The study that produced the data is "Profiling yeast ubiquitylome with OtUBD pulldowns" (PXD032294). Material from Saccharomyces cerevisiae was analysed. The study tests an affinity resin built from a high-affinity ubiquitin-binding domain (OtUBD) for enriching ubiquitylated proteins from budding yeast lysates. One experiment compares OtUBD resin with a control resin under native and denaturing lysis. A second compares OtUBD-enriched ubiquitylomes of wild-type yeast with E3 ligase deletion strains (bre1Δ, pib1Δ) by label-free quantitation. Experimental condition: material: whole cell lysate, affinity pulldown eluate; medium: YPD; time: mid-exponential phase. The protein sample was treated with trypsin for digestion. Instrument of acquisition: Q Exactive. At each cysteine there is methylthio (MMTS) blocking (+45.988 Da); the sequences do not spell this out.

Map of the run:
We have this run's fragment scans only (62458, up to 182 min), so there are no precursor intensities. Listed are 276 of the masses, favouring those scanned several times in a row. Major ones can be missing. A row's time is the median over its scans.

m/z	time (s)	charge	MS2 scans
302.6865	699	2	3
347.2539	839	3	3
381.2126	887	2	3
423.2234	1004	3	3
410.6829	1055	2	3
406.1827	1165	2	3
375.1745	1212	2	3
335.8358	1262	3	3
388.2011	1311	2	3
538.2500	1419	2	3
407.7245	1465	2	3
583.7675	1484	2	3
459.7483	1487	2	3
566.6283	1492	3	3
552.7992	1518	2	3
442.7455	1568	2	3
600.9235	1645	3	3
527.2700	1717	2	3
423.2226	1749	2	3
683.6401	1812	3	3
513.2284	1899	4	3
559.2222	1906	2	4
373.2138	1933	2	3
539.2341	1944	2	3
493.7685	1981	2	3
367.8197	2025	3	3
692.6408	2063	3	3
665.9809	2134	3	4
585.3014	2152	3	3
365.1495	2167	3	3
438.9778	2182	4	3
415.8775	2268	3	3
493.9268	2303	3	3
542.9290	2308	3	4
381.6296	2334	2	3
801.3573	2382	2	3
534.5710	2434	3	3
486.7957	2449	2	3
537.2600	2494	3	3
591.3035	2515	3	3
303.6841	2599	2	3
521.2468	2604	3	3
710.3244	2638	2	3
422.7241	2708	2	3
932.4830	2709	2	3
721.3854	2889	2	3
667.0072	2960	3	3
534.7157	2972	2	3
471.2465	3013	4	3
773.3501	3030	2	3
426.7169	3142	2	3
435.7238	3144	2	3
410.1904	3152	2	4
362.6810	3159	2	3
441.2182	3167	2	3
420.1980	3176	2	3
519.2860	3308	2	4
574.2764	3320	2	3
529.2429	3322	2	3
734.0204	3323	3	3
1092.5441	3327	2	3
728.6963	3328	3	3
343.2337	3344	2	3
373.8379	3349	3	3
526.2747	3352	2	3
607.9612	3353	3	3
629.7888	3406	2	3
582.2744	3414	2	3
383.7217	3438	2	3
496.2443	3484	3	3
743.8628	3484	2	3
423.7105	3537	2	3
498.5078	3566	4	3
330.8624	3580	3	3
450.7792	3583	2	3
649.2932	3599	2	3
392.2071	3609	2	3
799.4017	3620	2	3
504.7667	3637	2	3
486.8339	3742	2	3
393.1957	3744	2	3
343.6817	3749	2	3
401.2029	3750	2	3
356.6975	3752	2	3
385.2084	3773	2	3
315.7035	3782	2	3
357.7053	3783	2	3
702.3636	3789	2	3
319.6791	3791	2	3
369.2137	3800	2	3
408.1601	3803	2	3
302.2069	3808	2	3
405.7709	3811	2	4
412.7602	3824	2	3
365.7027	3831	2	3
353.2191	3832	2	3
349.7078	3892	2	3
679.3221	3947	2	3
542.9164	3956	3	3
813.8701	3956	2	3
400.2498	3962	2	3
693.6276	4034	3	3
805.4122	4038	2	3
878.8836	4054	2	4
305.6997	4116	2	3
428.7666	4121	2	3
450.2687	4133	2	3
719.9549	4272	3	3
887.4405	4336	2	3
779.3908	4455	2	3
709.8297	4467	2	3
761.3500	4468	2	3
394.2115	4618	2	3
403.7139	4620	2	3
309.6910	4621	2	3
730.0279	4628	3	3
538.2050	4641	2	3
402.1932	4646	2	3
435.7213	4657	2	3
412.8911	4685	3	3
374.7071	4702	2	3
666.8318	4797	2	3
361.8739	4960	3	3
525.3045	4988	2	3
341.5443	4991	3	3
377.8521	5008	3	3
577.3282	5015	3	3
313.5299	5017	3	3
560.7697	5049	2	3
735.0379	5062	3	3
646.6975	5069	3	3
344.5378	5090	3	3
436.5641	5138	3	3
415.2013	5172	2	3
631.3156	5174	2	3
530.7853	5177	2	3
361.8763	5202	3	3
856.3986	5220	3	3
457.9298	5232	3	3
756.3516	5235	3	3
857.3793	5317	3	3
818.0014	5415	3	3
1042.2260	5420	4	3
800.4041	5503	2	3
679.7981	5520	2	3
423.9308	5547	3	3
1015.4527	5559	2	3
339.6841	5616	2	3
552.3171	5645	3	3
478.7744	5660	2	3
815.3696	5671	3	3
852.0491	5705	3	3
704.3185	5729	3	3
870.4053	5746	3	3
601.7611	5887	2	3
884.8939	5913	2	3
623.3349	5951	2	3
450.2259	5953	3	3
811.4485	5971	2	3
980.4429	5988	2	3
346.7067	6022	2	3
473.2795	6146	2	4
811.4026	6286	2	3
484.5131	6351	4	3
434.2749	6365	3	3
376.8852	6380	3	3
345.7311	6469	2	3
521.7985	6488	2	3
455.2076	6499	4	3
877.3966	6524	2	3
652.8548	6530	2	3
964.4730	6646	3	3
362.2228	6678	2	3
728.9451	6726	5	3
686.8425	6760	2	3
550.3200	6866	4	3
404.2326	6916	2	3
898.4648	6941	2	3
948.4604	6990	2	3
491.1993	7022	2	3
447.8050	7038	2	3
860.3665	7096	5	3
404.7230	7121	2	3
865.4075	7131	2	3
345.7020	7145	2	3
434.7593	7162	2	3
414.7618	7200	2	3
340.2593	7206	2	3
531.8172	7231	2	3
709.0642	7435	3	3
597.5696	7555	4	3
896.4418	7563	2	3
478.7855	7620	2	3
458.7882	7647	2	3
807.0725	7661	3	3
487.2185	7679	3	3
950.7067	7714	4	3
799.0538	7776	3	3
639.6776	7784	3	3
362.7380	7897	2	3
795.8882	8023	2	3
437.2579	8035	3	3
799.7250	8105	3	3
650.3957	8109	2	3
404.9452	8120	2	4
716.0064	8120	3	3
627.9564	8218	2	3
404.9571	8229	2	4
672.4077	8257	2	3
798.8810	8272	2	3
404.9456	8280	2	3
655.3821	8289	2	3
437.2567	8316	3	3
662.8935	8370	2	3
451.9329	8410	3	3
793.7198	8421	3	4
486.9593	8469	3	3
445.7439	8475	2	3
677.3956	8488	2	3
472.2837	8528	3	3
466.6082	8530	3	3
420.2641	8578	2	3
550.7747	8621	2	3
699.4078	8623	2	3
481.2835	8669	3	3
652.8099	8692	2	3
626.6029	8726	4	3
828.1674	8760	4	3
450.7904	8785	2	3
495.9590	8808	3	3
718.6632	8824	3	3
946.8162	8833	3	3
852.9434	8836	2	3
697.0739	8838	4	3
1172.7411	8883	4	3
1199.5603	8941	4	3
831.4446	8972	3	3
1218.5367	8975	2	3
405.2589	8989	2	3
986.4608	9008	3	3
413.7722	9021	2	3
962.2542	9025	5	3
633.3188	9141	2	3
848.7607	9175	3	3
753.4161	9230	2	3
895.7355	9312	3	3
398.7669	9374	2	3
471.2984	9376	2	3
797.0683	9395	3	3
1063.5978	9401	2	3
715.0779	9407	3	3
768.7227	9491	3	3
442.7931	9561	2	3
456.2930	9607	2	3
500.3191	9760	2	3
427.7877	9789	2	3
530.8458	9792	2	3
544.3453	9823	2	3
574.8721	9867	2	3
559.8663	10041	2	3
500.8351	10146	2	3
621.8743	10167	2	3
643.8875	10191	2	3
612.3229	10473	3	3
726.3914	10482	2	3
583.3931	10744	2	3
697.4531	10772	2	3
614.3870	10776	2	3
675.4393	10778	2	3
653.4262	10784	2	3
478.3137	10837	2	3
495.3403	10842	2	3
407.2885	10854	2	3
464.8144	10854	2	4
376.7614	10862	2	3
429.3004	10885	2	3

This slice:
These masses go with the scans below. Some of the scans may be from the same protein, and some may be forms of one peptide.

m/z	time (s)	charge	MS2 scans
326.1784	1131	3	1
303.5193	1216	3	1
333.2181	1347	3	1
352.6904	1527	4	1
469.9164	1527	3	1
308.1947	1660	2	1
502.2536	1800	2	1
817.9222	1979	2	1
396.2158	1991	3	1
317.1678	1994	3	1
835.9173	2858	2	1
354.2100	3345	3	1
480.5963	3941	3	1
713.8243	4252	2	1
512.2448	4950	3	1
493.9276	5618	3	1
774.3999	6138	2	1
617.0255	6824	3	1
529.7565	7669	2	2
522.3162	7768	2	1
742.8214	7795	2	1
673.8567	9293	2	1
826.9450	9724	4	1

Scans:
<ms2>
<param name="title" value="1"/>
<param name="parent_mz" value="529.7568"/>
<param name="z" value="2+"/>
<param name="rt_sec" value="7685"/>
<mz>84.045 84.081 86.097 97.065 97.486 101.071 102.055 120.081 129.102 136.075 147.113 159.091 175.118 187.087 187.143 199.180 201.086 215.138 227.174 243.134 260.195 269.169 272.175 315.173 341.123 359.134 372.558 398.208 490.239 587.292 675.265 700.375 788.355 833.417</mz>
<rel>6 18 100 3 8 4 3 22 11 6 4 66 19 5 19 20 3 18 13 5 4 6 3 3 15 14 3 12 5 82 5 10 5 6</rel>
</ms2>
Hits:
* GDWLPWER	0.98
Protein: ER membrane protein complex subunit 4 (EMC4, P53073)
Matched peaks: 175.118 is y1, 490.239 is y3, 587.292 is y4, 700.375 is y5, 359.134 is b3, 341.123 is b3-H2O, 84.045 is imm. E-H2O, 86.097 is imm. L/I, 102.055 is imm. E, 159.091 is imm. W

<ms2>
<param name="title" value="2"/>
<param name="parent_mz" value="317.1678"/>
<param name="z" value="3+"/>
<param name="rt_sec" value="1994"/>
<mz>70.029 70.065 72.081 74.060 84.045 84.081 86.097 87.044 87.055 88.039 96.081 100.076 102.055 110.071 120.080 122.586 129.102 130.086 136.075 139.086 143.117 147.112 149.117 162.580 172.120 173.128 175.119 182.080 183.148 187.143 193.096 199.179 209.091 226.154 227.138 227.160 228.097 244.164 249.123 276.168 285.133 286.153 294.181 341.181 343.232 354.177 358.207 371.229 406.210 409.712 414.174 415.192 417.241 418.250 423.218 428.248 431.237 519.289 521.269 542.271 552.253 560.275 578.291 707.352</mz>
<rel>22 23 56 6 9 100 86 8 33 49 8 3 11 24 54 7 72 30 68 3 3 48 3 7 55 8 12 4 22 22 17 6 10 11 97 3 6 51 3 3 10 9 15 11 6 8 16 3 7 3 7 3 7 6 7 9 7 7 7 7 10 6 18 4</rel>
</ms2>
Hits:
* NKFEHFK	0.99
Protein: Uncharacterized glycosyl hydrolase YBR056W (YBR056W, P38081)
Matched peaks: 147.112 is y1, 74.060 is y1++, 294.181 is y2, 431.237 is y3, 560.275 is y4, 707.352 is y5, 354.177 is y5++, 129.102 is y1-H2O, 130.086 is y1-NH3, 276.168 is y2-H2O, 542.271 is y4-H2O, 409.712 is y6-NH3++, 87.055 is a1, 84.045 is imm. E-H2O, 84.081 is imm. K-NH3, 102.055 is imm. E, 110.071 is imm. H, 120.080 is imm. F

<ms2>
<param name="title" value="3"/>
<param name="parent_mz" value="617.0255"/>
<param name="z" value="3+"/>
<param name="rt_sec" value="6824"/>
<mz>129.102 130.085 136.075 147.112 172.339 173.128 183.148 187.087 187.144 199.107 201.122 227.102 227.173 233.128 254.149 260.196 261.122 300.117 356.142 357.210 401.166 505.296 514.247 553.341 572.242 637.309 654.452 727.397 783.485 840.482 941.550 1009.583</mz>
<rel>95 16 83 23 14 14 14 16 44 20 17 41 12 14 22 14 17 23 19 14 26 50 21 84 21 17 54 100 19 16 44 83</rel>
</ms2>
Hits:
* KVVPSSEIPEEPAILIK	0.90
Protein: Conserved oligomeric Golgi complex subunit 4 (COG4, Q06096)
Matched peaks: 147.112 is y1, 260.196 is y2, 187.144 is y3++, 654.452 is y6, 783.485 is y7, 1009.583 is y9, 505.296 is y9++, 727.397 is b7, 840.482 is b8, 129.102 is y1-H2O, 130.085 is y1-NH3, 356.142 is PEE internal, 401.166 is PSSE internal, 514.247 is PSSEI internal

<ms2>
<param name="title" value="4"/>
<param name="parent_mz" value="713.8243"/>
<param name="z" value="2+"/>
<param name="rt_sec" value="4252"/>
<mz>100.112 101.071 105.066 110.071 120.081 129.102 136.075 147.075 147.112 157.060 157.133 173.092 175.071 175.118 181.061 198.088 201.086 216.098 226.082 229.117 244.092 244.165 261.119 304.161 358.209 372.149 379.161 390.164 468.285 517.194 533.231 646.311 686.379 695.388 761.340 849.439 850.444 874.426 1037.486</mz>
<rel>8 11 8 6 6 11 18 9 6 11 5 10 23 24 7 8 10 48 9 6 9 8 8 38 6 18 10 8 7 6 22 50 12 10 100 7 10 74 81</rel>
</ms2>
Hits:
* SSSQYIDLNDER	0.99
Protein: Calcium-channel protein CCH1 (CCH1, P50077)
Matched peaks: 175.118 is y1, 304.161 is y2, 533.231 is y4, 646.311 is y5, 761.340 is y6, 874.426 is y7, 1037.486 is y8, 175.071 is b2, 390.164 is b4, 157.060 is b2-H2O, 244.092 is b3-H2O, 372.149 is b4-H2O, 147.075 is a2, 198.088 is SQ-H2O internal, 216.098 is SQ internal, 229.117 is ID internal, 379.161 is SQY internal, 101.071 is imm. Q, 136.075 is imm. Y

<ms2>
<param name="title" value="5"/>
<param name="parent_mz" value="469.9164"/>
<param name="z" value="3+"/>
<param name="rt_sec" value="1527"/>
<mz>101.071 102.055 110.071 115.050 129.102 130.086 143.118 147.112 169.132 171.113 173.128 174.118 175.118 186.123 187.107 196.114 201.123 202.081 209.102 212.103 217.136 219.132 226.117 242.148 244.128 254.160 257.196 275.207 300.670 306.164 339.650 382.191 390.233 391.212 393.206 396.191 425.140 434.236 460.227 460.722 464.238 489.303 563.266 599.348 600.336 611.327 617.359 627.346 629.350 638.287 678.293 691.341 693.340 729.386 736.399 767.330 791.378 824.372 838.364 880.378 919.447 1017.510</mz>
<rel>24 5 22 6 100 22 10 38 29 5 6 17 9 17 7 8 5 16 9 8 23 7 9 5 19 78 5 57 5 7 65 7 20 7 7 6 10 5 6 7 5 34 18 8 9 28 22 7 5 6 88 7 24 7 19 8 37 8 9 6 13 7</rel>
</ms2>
Hits:
* RPHGDDLQVDKK	0.99
Protein: Uncharacterized glycosyl hydrolase YBR056W (YBR056W, P38081)
Matched peaks: 147.112 is y1, 275.207 is y2, 390.233 is y3, 489.303 is y4, 617.359 is y5, 1017.510 is y9, 254.160 is b2, 196.114 is b3++, 563.266 is b5, 678.293 is b6, 339.650 is b6++, 791.378 is b7, 396.191 is b7++, 460.227 is b8++, 129.102 is y1-H2O, 130.086 is y1-NH3, 257.196 is y2-H2O, 599.348 is y5-H2O, 600.336 is y5-NH3, 300.670 is y5-NH3++, 187.107 is b3-H2O++, 464.238 is precursor-NH3+++, 242.148 is LQ internal, 244.128 is DK internal, 425.140 is HGDD internal, 101.071 is imm. Q, 110.071 is imm. H

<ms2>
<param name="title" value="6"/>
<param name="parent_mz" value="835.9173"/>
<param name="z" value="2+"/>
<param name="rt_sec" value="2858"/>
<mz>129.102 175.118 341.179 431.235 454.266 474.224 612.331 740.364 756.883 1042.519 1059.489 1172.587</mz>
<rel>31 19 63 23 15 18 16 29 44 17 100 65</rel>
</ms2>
Hits:
* SAPDKITQQEVSPDR	0.90
Protein: Flavin carrier protein 1 (FLC1, Q08967)
Matched peaks: 175.118 is y1, 474.224 is y4, 1059.489 is y9, 1172.587 is y10, 756.883 is y13++, 612.331 is b6, 341.179 is PDK internal, 454.266 is PDKI internal

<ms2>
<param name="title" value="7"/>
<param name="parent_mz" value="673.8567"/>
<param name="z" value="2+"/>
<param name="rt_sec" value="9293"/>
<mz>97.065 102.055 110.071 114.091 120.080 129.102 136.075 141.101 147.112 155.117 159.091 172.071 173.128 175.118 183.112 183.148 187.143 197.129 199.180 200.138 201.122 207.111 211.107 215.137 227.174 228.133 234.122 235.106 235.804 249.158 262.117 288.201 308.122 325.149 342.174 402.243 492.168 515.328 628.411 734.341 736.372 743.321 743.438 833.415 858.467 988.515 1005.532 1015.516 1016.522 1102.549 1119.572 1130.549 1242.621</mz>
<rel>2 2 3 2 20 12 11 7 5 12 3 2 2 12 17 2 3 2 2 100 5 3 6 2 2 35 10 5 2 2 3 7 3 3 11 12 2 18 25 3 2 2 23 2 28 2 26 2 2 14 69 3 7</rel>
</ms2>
Hits:
* NINFDDILNLR	0.99
Protein: Protein kinase C-like 1 (PKC1, P24583)
Matched peaks: 175.118 is y1, 288.201 is y2, 402.243 is y3, 515.328 is y4, 628.411 is y5, 743.438 is y6, 858.467 is y7, 1005.532 is y8, 1119.572 is y9, 228.133 is b2, 342.174 is b3, 1102.549 is y9-NH3, 211.107 is b2-NH3, 325.149 is b3-NH3, 200.138 is a2, 199.180 is IL-CO internal, 227.174 is IL internal, 234.122 is NF-CO internal, 262.117 is NF internal, 492.168 is NFDD internal, 120.080 is imm. F

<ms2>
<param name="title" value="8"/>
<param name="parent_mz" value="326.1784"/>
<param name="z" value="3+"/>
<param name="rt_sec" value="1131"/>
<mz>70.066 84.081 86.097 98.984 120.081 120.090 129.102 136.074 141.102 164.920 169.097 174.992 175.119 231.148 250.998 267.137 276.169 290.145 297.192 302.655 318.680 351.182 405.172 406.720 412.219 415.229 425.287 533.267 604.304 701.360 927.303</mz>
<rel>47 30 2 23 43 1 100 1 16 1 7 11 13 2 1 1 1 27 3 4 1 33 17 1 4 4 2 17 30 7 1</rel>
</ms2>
Hits:
* FKPAKDDR	0.99
Protein: Flavin carrier protein 1 (FLC1, Q08967) (or a close relative)
Matched peaks: 175.119 is y1, 290.145 is y2, 405.172 is y3, 533.267 is y4, 267.137 is y4++, 604.304 is y5, 302.655 is y5++, 701.360 is y6, 351.182 is y6++, 415.229 is y7++, 276.169 is b2, 406.720 is y7-NH3++, 141.102 is PA-CO internal, 169.097 is PA internal, 297.192 is KPA internal, 412.219 is PAKD internal, 425.287 is KPAK internal, 70.066 is imm. P, 84.081 is imm. K-NH3, 120.081 is imm. F

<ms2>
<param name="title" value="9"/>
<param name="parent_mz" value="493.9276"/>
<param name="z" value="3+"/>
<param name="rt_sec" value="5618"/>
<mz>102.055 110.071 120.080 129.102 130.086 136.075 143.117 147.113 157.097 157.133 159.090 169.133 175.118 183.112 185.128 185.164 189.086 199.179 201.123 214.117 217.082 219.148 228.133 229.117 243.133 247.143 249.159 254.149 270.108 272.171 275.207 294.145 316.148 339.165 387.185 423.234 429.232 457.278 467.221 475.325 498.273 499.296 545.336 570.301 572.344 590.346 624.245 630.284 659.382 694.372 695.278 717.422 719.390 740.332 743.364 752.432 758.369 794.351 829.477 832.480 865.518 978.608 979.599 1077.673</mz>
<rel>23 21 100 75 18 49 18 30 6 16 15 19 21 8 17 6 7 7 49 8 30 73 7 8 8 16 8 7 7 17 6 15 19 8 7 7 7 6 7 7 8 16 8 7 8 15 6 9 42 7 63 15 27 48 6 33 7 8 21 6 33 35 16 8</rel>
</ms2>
Hits:
* QNLEYLEDSLKK	0.99
Protein: Protein kinase C-like 1 (PKC1, P24583)
Matched peaks: 147.113 is y1, 275.207 is y2, 475.325 is y4, 590.346 is y5, 719.390 is y6, 832.480 is y7, 498.273 is y8++, 129.102 is y1-H2O, 130.086 is y1-NH3, 572.344 is y5-H2O, 339.165 is b3-NH3, 467.221 is b4-H2O, 630.284 is b5-H2O, 743.364 is b6-H2O, 102.055 is imm. E, 136.075 is imm. Y

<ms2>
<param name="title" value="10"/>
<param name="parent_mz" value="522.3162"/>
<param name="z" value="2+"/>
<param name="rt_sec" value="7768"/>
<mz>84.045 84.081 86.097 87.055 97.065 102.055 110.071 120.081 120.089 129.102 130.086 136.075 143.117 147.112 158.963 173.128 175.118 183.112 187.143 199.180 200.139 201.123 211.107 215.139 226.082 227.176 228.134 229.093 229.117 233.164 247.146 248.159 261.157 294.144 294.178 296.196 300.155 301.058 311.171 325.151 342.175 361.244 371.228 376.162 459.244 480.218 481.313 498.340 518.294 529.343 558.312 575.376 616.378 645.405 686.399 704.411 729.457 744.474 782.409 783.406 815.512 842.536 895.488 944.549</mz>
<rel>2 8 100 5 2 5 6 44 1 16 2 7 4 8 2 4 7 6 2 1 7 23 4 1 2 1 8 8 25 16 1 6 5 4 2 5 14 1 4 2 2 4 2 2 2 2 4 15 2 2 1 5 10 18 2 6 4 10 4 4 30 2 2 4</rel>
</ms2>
Hits:
* VEAVFPILR	0.99
Protein: Helicase SEN1 (SEN1, Q00416)
Matched peaks: 175.118 is y1, 498.340 is y4, 645.405 is y5, 744.474 is y6, 815.512 is y7, 944.549 is y8, 229.117 is b2, 300.155 is b3, 481.313 is y4-NH3, 211.107 is b2-H2O, 201.123 is a2, 199.180 is IL-CO internal, 227.176 is IL internal, 84.045 is imm. E-H2O, 86.097 is imm. L/I, 102.055 is imm. E, 120.081 is imm. F

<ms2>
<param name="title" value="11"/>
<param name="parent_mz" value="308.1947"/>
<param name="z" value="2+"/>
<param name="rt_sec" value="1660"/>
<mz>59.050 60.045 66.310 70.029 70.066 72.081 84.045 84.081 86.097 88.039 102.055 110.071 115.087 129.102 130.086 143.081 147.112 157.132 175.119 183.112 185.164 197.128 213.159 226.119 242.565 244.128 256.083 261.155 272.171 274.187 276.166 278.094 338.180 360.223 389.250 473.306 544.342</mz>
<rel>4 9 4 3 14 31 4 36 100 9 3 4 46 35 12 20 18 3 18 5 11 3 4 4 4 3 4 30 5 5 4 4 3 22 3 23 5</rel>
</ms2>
Hits:
* AAAVVGK	0.35
* something else	0.65
Protein: Helicase SEN1 (SEN1, Q00416), if the peptide is right
Matched peaks: 147.112 is y1, 473.306 is y5, 544.342 is y6, 143.081 is b2, 129.102 is y1-H2O, 130.086 is y1-NH3, 115.087 is a2, 72.081 is imm. V, 84.081 is imm. K-NH3

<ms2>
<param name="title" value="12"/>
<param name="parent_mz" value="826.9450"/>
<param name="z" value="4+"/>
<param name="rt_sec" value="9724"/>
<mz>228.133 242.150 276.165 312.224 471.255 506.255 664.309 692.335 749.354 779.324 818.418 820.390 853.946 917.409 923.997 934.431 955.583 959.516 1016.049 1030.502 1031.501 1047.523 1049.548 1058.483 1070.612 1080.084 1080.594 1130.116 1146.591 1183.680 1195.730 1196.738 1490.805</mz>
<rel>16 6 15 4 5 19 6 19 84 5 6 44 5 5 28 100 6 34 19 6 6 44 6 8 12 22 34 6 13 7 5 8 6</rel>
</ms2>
Hits:
* LVVDDKPLREPLNLEDALQVINAGWTETR	0.90
Protein: Uncharacterized protein YLR407W (YLR407W, Q06070)
Matched peaks: 276.165 is y2, 506.255 is y4, 692.335 is y5, 749.354 is y6, 820.390 is y7, 934.431 is y8, 1047.523 is y9, 1146.591 is y10, 312.224 is b3, 923.997 is b16++, 959.516 is b17++, 1016.049 is b18++, 1080.084 is b19++, 917.409 is y8-NH3, 1030.502 is y9-NH3, 228.133 is LN internal, 242.150 is LQ internal, 1031.501 is y9-NH3 iso1, 1080.594 is b19++ iso1

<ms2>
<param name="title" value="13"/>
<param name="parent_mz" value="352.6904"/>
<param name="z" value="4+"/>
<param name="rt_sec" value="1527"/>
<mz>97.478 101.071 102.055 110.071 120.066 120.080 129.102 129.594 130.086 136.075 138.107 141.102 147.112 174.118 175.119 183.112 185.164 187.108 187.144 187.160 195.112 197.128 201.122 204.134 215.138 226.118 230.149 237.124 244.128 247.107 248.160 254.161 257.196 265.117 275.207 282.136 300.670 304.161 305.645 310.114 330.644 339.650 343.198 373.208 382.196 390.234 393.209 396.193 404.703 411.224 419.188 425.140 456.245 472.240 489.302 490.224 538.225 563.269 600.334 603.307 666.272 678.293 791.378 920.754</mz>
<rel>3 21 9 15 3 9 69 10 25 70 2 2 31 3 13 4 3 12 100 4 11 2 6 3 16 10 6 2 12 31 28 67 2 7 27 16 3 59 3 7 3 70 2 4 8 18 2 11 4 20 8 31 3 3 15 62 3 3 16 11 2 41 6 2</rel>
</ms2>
The same neutral mass as scan 5, in a different charge state and at about the same time. Recurring here: scan 5's b6, b6++, b7, b7++, y1, y2, y3 and y4.
Hits:
* RPHGDDLQVDKK	0.99
Protein: Uncharacterized glycosyl hydrolase YBR056W (YBR056W, P38081)
Matched peaks: 147.112 is y1, 275.207 is y2, 138.107 is y2++, 390.234 is y3, 489.302 is y4, 254.161 is b2, 563.269 is b5, 282.136 is b5++, 678.293 is b6, 339.650 is b6++, 791.378 is b7, 396.193 is b7++, 129.102 is y1-H2O, 130.086 is y1-NH3, 257.196 is y2-H2O, 129.594 is y2-NH3++, 600.334 is y5-NH3, 300.670 is y5-NH3++, 472.240 is y8-NH3++, 373.208 is b3-H2O, 187.108 is b3-H2O++, 330.644 is b6-H2O++, 310.114 is HGD internal, 343.198 is VDK internal, 425.140 is HGDD internal, 456.245 is DLQV internal, 101.071 is imm. Q, 110.071 is imm. H

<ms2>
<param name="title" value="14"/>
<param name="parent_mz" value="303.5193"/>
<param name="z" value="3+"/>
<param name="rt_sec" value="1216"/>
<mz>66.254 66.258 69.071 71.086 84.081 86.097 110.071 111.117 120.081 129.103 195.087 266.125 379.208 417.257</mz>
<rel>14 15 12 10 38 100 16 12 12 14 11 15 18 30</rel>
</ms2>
Hits:
* HGAIINRK	0.99
Protein: Protein kinase C-like 1 (PKC1, P24583)
Matched peaks: 417.257 is y3, 195.087 is b2, 266.125 is b3, 379.208 is b4, 129.103 is y1-H2O, 84.081 is imm. K-NH3, 86.097 is imm. L/I, 110.071 is imm. H

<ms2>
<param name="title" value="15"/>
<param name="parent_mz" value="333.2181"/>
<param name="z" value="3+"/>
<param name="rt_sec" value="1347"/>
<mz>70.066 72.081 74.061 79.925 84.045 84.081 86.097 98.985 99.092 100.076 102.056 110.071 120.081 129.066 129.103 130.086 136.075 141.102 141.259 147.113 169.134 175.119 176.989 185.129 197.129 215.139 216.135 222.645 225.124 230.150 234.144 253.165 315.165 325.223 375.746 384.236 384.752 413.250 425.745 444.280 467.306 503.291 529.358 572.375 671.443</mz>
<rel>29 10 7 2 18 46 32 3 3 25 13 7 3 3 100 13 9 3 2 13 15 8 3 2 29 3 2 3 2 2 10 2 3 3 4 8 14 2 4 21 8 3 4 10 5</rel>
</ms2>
Hits:
* TKPVKPLSK	0.99
Protein: Helicase SEN1 (SEN1, Q00416)
Matched peaks: 147.113 is y1, 74.061 is y1++, 234.144 is y2, 444.280 is y4, 222.645 is y4++, 572.375 is y5, 671.443 is y6, 384.752 is y7++, 230.150 is b2, 129.103 is y1-H2O, 130.086 is y1-NH3, 216.135 is y2-H2O, 375.746 is y7-H2O++, 325.223 is KPV internal, 70.066 is imm. P, 72.081 is imm. V, 84.081 is imm. K-NH3, 86.097 is imm. L/I

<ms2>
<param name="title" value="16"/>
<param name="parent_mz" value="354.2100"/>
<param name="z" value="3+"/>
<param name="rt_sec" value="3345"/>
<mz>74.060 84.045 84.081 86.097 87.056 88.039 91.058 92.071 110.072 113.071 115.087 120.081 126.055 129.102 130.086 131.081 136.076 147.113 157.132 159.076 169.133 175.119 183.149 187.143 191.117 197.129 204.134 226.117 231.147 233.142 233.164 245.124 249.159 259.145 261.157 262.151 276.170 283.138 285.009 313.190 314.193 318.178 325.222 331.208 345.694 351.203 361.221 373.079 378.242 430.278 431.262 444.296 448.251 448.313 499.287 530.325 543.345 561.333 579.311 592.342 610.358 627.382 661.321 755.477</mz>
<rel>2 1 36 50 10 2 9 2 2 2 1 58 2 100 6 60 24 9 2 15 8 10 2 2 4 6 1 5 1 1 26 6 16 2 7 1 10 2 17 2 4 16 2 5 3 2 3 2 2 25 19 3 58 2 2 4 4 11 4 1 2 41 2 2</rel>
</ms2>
Hits:
* SAFKPVLGNK	0.99
Protein: ER membrane protein complex subunit 4 (EMC4, P53073)
Matched peaks: 147.113 is y1, 74.060 is y1++, 261.157 is y2, 131.081 is y2++, 318.178 is y3, 431.262 is y4, 530.325 is y5, 627.382 is y6, 314.193 is y6++, 755.477 is y7, 378.242 is y7++, 159.076 is b2, 129.102 is y1-H2O, 130.086 is y1-NH3, 610.358 is y6-NH3, 169.133 is PV-CO internal, 197.129 is PV internal, 276.170 is FK internal, 325.222 is KPV internal, 84.081 is imm. K-NH3, 86.097 is imm. L/I, 87.056 is imm. N, 120.081 is imm. F

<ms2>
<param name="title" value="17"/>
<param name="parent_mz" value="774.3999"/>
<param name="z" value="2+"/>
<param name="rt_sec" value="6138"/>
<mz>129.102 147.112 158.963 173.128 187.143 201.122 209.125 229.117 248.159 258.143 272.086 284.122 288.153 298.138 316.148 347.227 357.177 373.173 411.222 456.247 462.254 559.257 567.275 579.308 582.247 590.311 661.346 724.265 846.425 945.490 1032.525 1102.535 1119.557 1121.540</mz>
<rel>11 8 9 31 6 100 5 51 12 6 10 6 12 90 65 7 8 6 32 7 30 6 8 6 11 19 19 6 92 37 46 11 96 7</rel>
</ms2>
Hits:
* DLSLSSVANAQDVTK	0.99
Protein: Flavin carrier protein 1 (FLC1, Q08967)
Matched peaks: 147.112 is y1, 248.159 is y2, 347.227 is y3, 462.254 is y4, 590.311 is y5, 661.346 is y6, 846.425 is y8, 945.490 is y9, 1032.525 is y10, 1119.557 is y11, 229.117 is b2, 316.148 is b3, 129.102 is y1-H2O, 1102.535 is y11-NH3, 298.138 is b3-H2O, 411.222 is b4-H2O, 201.122 is a2, 288.153 is a3, 258.143 is SVA internal

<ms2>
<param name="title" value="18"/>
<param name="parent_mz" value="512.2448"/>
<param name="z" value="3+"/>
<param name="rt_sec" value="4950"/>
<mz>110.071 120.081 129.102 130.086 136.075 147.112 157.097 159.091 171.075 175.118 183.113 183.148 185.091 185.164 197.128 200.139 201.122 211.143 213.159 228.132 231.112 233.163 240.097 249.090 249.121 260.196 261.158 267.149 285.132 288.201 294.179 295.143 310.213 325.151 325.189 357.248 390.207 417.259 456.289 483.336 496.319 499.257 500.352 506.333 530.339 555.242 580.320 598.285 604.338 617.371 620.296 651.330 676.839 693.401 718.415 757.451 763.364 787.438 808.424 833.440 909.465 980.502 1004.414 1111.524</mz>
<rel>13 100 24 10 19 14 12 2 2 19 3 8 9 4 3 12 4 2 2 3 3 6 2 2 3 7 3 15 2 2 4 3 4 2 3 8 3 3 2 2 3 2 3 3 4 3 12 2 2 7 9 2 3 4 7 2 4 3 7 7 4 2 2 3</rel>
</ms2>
Hits:
* FFEDSTDLYNKR	0.99
Protein: Calcium-channel protein CCH1 (CCH1, P50077)
Matched peaks: 175.118 is y1, 417.259 is y3, 580.320 is y4, 693.401 is y5, 808.424 is y6, 909.465 is y7, 1111.524 is y9, 295.143 is b2, 267.149 is a2, 120.081 is imm. F, 136.075 is imm. Y
Likely also present: SPLDGSFDTSNLKR/3 at m/z 512.93, with 185.091 is b2, 530.339 is y4, 617.371 is y5, 718.415 is y6, 833.440 is y7

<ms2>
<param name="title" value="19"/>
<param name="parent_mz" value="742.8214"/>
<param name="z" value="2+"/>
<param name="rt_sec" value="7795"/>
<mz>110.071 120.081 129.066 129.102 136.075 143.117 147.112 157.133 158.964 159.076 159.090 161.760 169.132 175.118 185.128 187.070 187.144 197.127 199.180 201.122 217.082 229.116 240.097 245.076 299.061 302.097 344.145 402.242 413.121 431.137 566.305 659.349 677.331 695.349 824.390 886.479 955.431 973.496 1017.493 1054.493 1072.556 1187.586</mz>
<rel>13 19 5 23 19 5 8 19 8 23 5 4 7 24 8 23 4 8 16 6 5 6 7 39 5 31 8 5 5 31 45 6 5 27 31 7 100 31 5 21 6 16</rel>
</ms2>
Hits:
* DADEVMEEPFFR	0.99
Protein: Protein kinase C-like 1 (PKC1, P24583)
Matched peaks: 175.118 is y1, 566.305 is y4, 695.349 is y5, 824.390 is y6, 955.431 is y7, 1054.493 is y8, 187.070 is b2, 302.097 is b3, 431.137 is b4, 159.076 is a2, 201.122 is EV-CO internal, 217.082 is DE-CO internal, 229.116 is EV internal, 245.076 is DE internal, 344.145 is DEV internal, 120.081 is imm. F

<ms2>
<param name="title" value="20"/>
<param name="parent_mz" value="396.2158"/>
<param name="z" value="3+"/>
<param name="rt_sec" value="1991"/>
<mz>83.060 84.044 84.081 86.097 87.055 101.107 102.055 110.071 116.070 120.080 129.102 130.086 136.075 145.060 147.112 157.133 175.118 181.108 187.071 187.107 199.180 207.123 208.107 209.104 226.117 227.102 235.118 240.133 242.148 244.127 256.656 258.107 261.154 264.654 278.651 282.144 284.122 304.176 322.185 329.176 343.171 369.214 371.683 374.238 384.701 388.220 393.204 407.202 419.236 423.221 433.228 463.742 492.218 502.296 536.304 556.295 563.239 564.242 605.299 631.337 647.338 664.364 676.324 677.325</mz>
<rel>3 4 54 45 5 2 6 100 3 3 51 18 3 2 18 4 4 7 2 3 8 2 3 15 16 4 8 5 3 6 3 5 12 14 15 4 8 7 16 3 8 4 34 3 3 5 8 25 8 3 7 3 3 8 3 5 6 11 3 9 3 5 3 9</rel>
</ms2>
Hits:
* HAIPHEGALNK	0.99
Protein: Flavin carrier protein 1 (FLC1, Q08967)
Matched peaks: 147.112 is y1, 261.154 is y2, 374.238 is y3, 502.296 is y5, 631.337 is y6, 384.701 is y7++, 433.228 is y8++, 209.104 is b2, 322.185 is b3, 419.236 is b4, 556.295 is b5, 278.651 is b5++, 343.171 is b6++, 371.683 is b7++, 407.202 is b8++, 463.742 is b9++, 129.102 is y1-H2O, 130.086 is y1-NH3, 244.127 is y2-NH3, 304.176 is b3-H2O, 181.108 is a2, 187.071 is EG internal, 207.123 is PH-CO internal, 235.118 is PH internal, 242.148 is GAL internal, 258.107 is EGA internal, 492.218 is PHEGA internal, 605.299 is PHEGAL internal, 84.044 is imm. E-H2O, 84.081 is imm. K-NH3, 86.097 is imm. L/I, 87.055 is imm. N, 101.107 is imm. K, 102.055 is imm. E, 110.071 is imm. H

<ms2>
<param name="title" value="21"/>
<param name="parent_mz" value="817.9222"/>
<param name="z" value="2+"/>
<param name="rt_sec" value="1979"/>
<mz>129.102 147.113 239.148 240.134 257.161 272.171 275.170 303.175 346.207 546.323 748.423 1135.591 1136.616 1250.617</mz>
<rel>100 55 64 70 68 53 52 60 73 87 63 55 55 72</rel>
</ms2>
Hits:
* KQQDATSQTTSLAQK	0.99
Protein: ER membrane protein complex subunit 4 (EMC4, P53073)
Matched peaks: 147.113 is y1, 275.170 is y2, 346.207 is y3, 546.323 is y5, 748.423 is y7, 1135.591 is y11, 1250.617 is y12, 257.161 is b2, 129.102 is y1-H2O, 239.148 is b2-H2O, 240.134 is b2-NH3

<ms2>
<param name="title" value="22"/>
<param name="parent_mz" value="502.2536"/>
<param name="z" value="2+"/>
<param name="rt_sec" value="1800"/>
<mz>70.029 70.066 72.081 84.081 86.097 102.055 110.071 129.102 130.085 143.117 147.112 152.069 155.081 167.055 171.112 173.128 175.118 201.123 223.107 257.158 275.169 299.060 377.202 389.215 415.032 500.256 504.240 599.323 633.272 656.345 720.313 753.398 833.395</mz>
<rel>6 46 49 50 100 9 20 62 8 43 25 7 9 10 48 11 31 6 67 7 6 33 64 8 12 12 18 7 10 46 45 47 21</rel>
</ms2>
Hits:
* SYPGVSHTR	0.95
Protein: Flavin carrier protein 1 (FLC1, Q08967)
Matched peaks: 175.118 is y1, 500.256 is y4, 599.323 is y5, 656.345 is y6, 753.398 is y7, 377.202 is y7++, 504.240 is b5, 223.107 is a2, 155.081 is PG internal, 70.066 is imm. P, 72.081 is imm. V, 110.071 is imm. H

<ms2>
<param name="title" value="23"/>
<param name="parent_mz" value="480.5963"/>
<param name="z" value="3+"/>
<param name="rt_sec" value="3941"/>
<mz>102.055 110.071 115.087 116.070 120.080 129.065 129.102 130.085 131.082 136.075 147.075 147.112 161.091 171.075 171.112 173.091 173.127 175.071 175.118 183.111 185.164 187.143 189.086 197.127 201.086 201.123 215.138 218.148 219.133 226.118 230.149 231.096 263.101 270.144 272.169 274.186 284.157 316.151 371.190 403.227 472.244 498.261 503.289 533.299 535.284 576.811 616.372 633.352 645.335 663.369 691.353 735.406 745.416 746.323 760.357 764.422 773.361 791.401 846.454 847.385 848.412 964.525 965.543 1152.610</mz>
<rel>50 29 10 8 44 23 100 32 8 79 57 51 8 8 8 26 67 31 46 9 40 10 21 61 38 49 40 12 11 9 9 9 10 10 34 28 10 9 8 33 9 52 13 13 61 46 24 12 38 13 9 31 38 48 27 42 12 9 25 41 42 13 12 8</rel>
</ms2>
Hits:
* SSLSTSLTKPYGAK	0.99
Protein: Calcium-channel protein CCH1 (CCH1, P50077)
Matched peaks: 147.112 is y1, 218.148 is y2, 535.284 is y5, 663.369 is y6, 764.422 is y7, 964.525 is y9, 533.299 is y10++, 1152.610 is y11, 576.811 is y11++, 633.352 is y12++, 175.071 is b2, 129.102 is y1-H2O, 130.085 is y1-NH3, 201.123 is y2-NH3, 270.144 is b3-H2O, 147.075 is a2, 136.075 is imm. Y

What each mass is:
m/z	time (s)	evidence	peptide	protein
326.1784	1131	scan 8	FKPAKDDR	FLC1 (or a close relative)
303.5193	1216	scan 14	HGAIINRK	PKC1
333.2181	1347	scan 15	TKPVKPLSK	SEN1
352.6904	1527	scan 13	RPHGDDLQVDKK	YBR056W
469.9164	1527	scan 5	RPHGDDLQVDKK	YBR056W
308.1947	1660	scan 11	AAAVVGK (only a guess)	SEN1, if the peptide is right
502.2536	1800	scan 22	SYPGVSHTR	FLC1
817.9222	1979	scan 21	KQQDATSQTTSLAQK	EMC4
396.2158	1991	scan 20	HAIPHEGALNK	FLC1
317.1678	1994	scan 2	NKFEHFK	YBR056W
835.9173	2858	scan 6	SAPDKITQQEVSPDR	FLC1
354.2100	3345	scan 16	SAFKPVLGNK	EMC4
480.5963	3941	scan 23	SSLSTSLTKPYGAK	CCH1
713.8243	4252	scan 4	SSSQYIDLNDER	CCH1
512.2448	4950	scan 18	FFEDSTDLYNKR	CCH1
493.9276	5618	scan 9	QNLEYLEDSLKK	PKC1
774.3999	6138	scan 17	DLSLSSVANAQDVTK	FLC1
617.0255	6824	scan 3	KVVPSSEIPEEPAILIK	COG4
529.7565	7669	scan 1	GDWLPWER	EMC4
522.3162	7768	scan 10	VEAVFPILR	SEN1
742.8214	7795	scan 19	DADEVMEEPFFR	PKC1
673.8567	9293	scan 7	NINFDDILNLR	PKC1
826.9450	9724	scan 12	LVVDDKPLREPLNLEDALQVINAGWTETR	YLR407W

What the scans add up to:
- Scans 1, 16 and 21: 3 peptides of ER membrane protein complex subunit 4 (EMC4, P53073). These scans cover residues 48-62, 122-131 and 170-177 of its 190 residues.
- Scans 2, 5 and 13: 2 peptides of Uncharacterized glycosyl hydrolase YBR056W (YBR056W, P38081). These scans cover residues 7-13 and 402-413 of its 501 residues.
- Scans 4, 18 and 23: 3 peptides of Calcium-channel protein CCH1 (CCH1, P50077). These scans cover residues 130-141, 464-477 and 1186-1197 of its 2039 residues.
- Scans 6, 8, 17, 20 and 22: 5 peptides of Flavin carrier protein 1 (FLC1, Q08967). These scans cover residues 586-593, 599-609, 696-710, 719-727 and 769-783 of its 793 residues. 1 of the peptides could also come from a close relative.
- Scans 7, 9, 14 and 19: 4 peptides of Protein kinase C-like 1 (PKC1, P24583). These scans cover residues 49-60, 399-406 and 1073-1095 of its 1151 residues.
- Scans 10 and 15: 2 peptides of Helicase SEN1 (SEN1, Q00416). These scans cover residues 158-166 and 1009-1017 of its 2231 residues. Scan 11 may belong here too.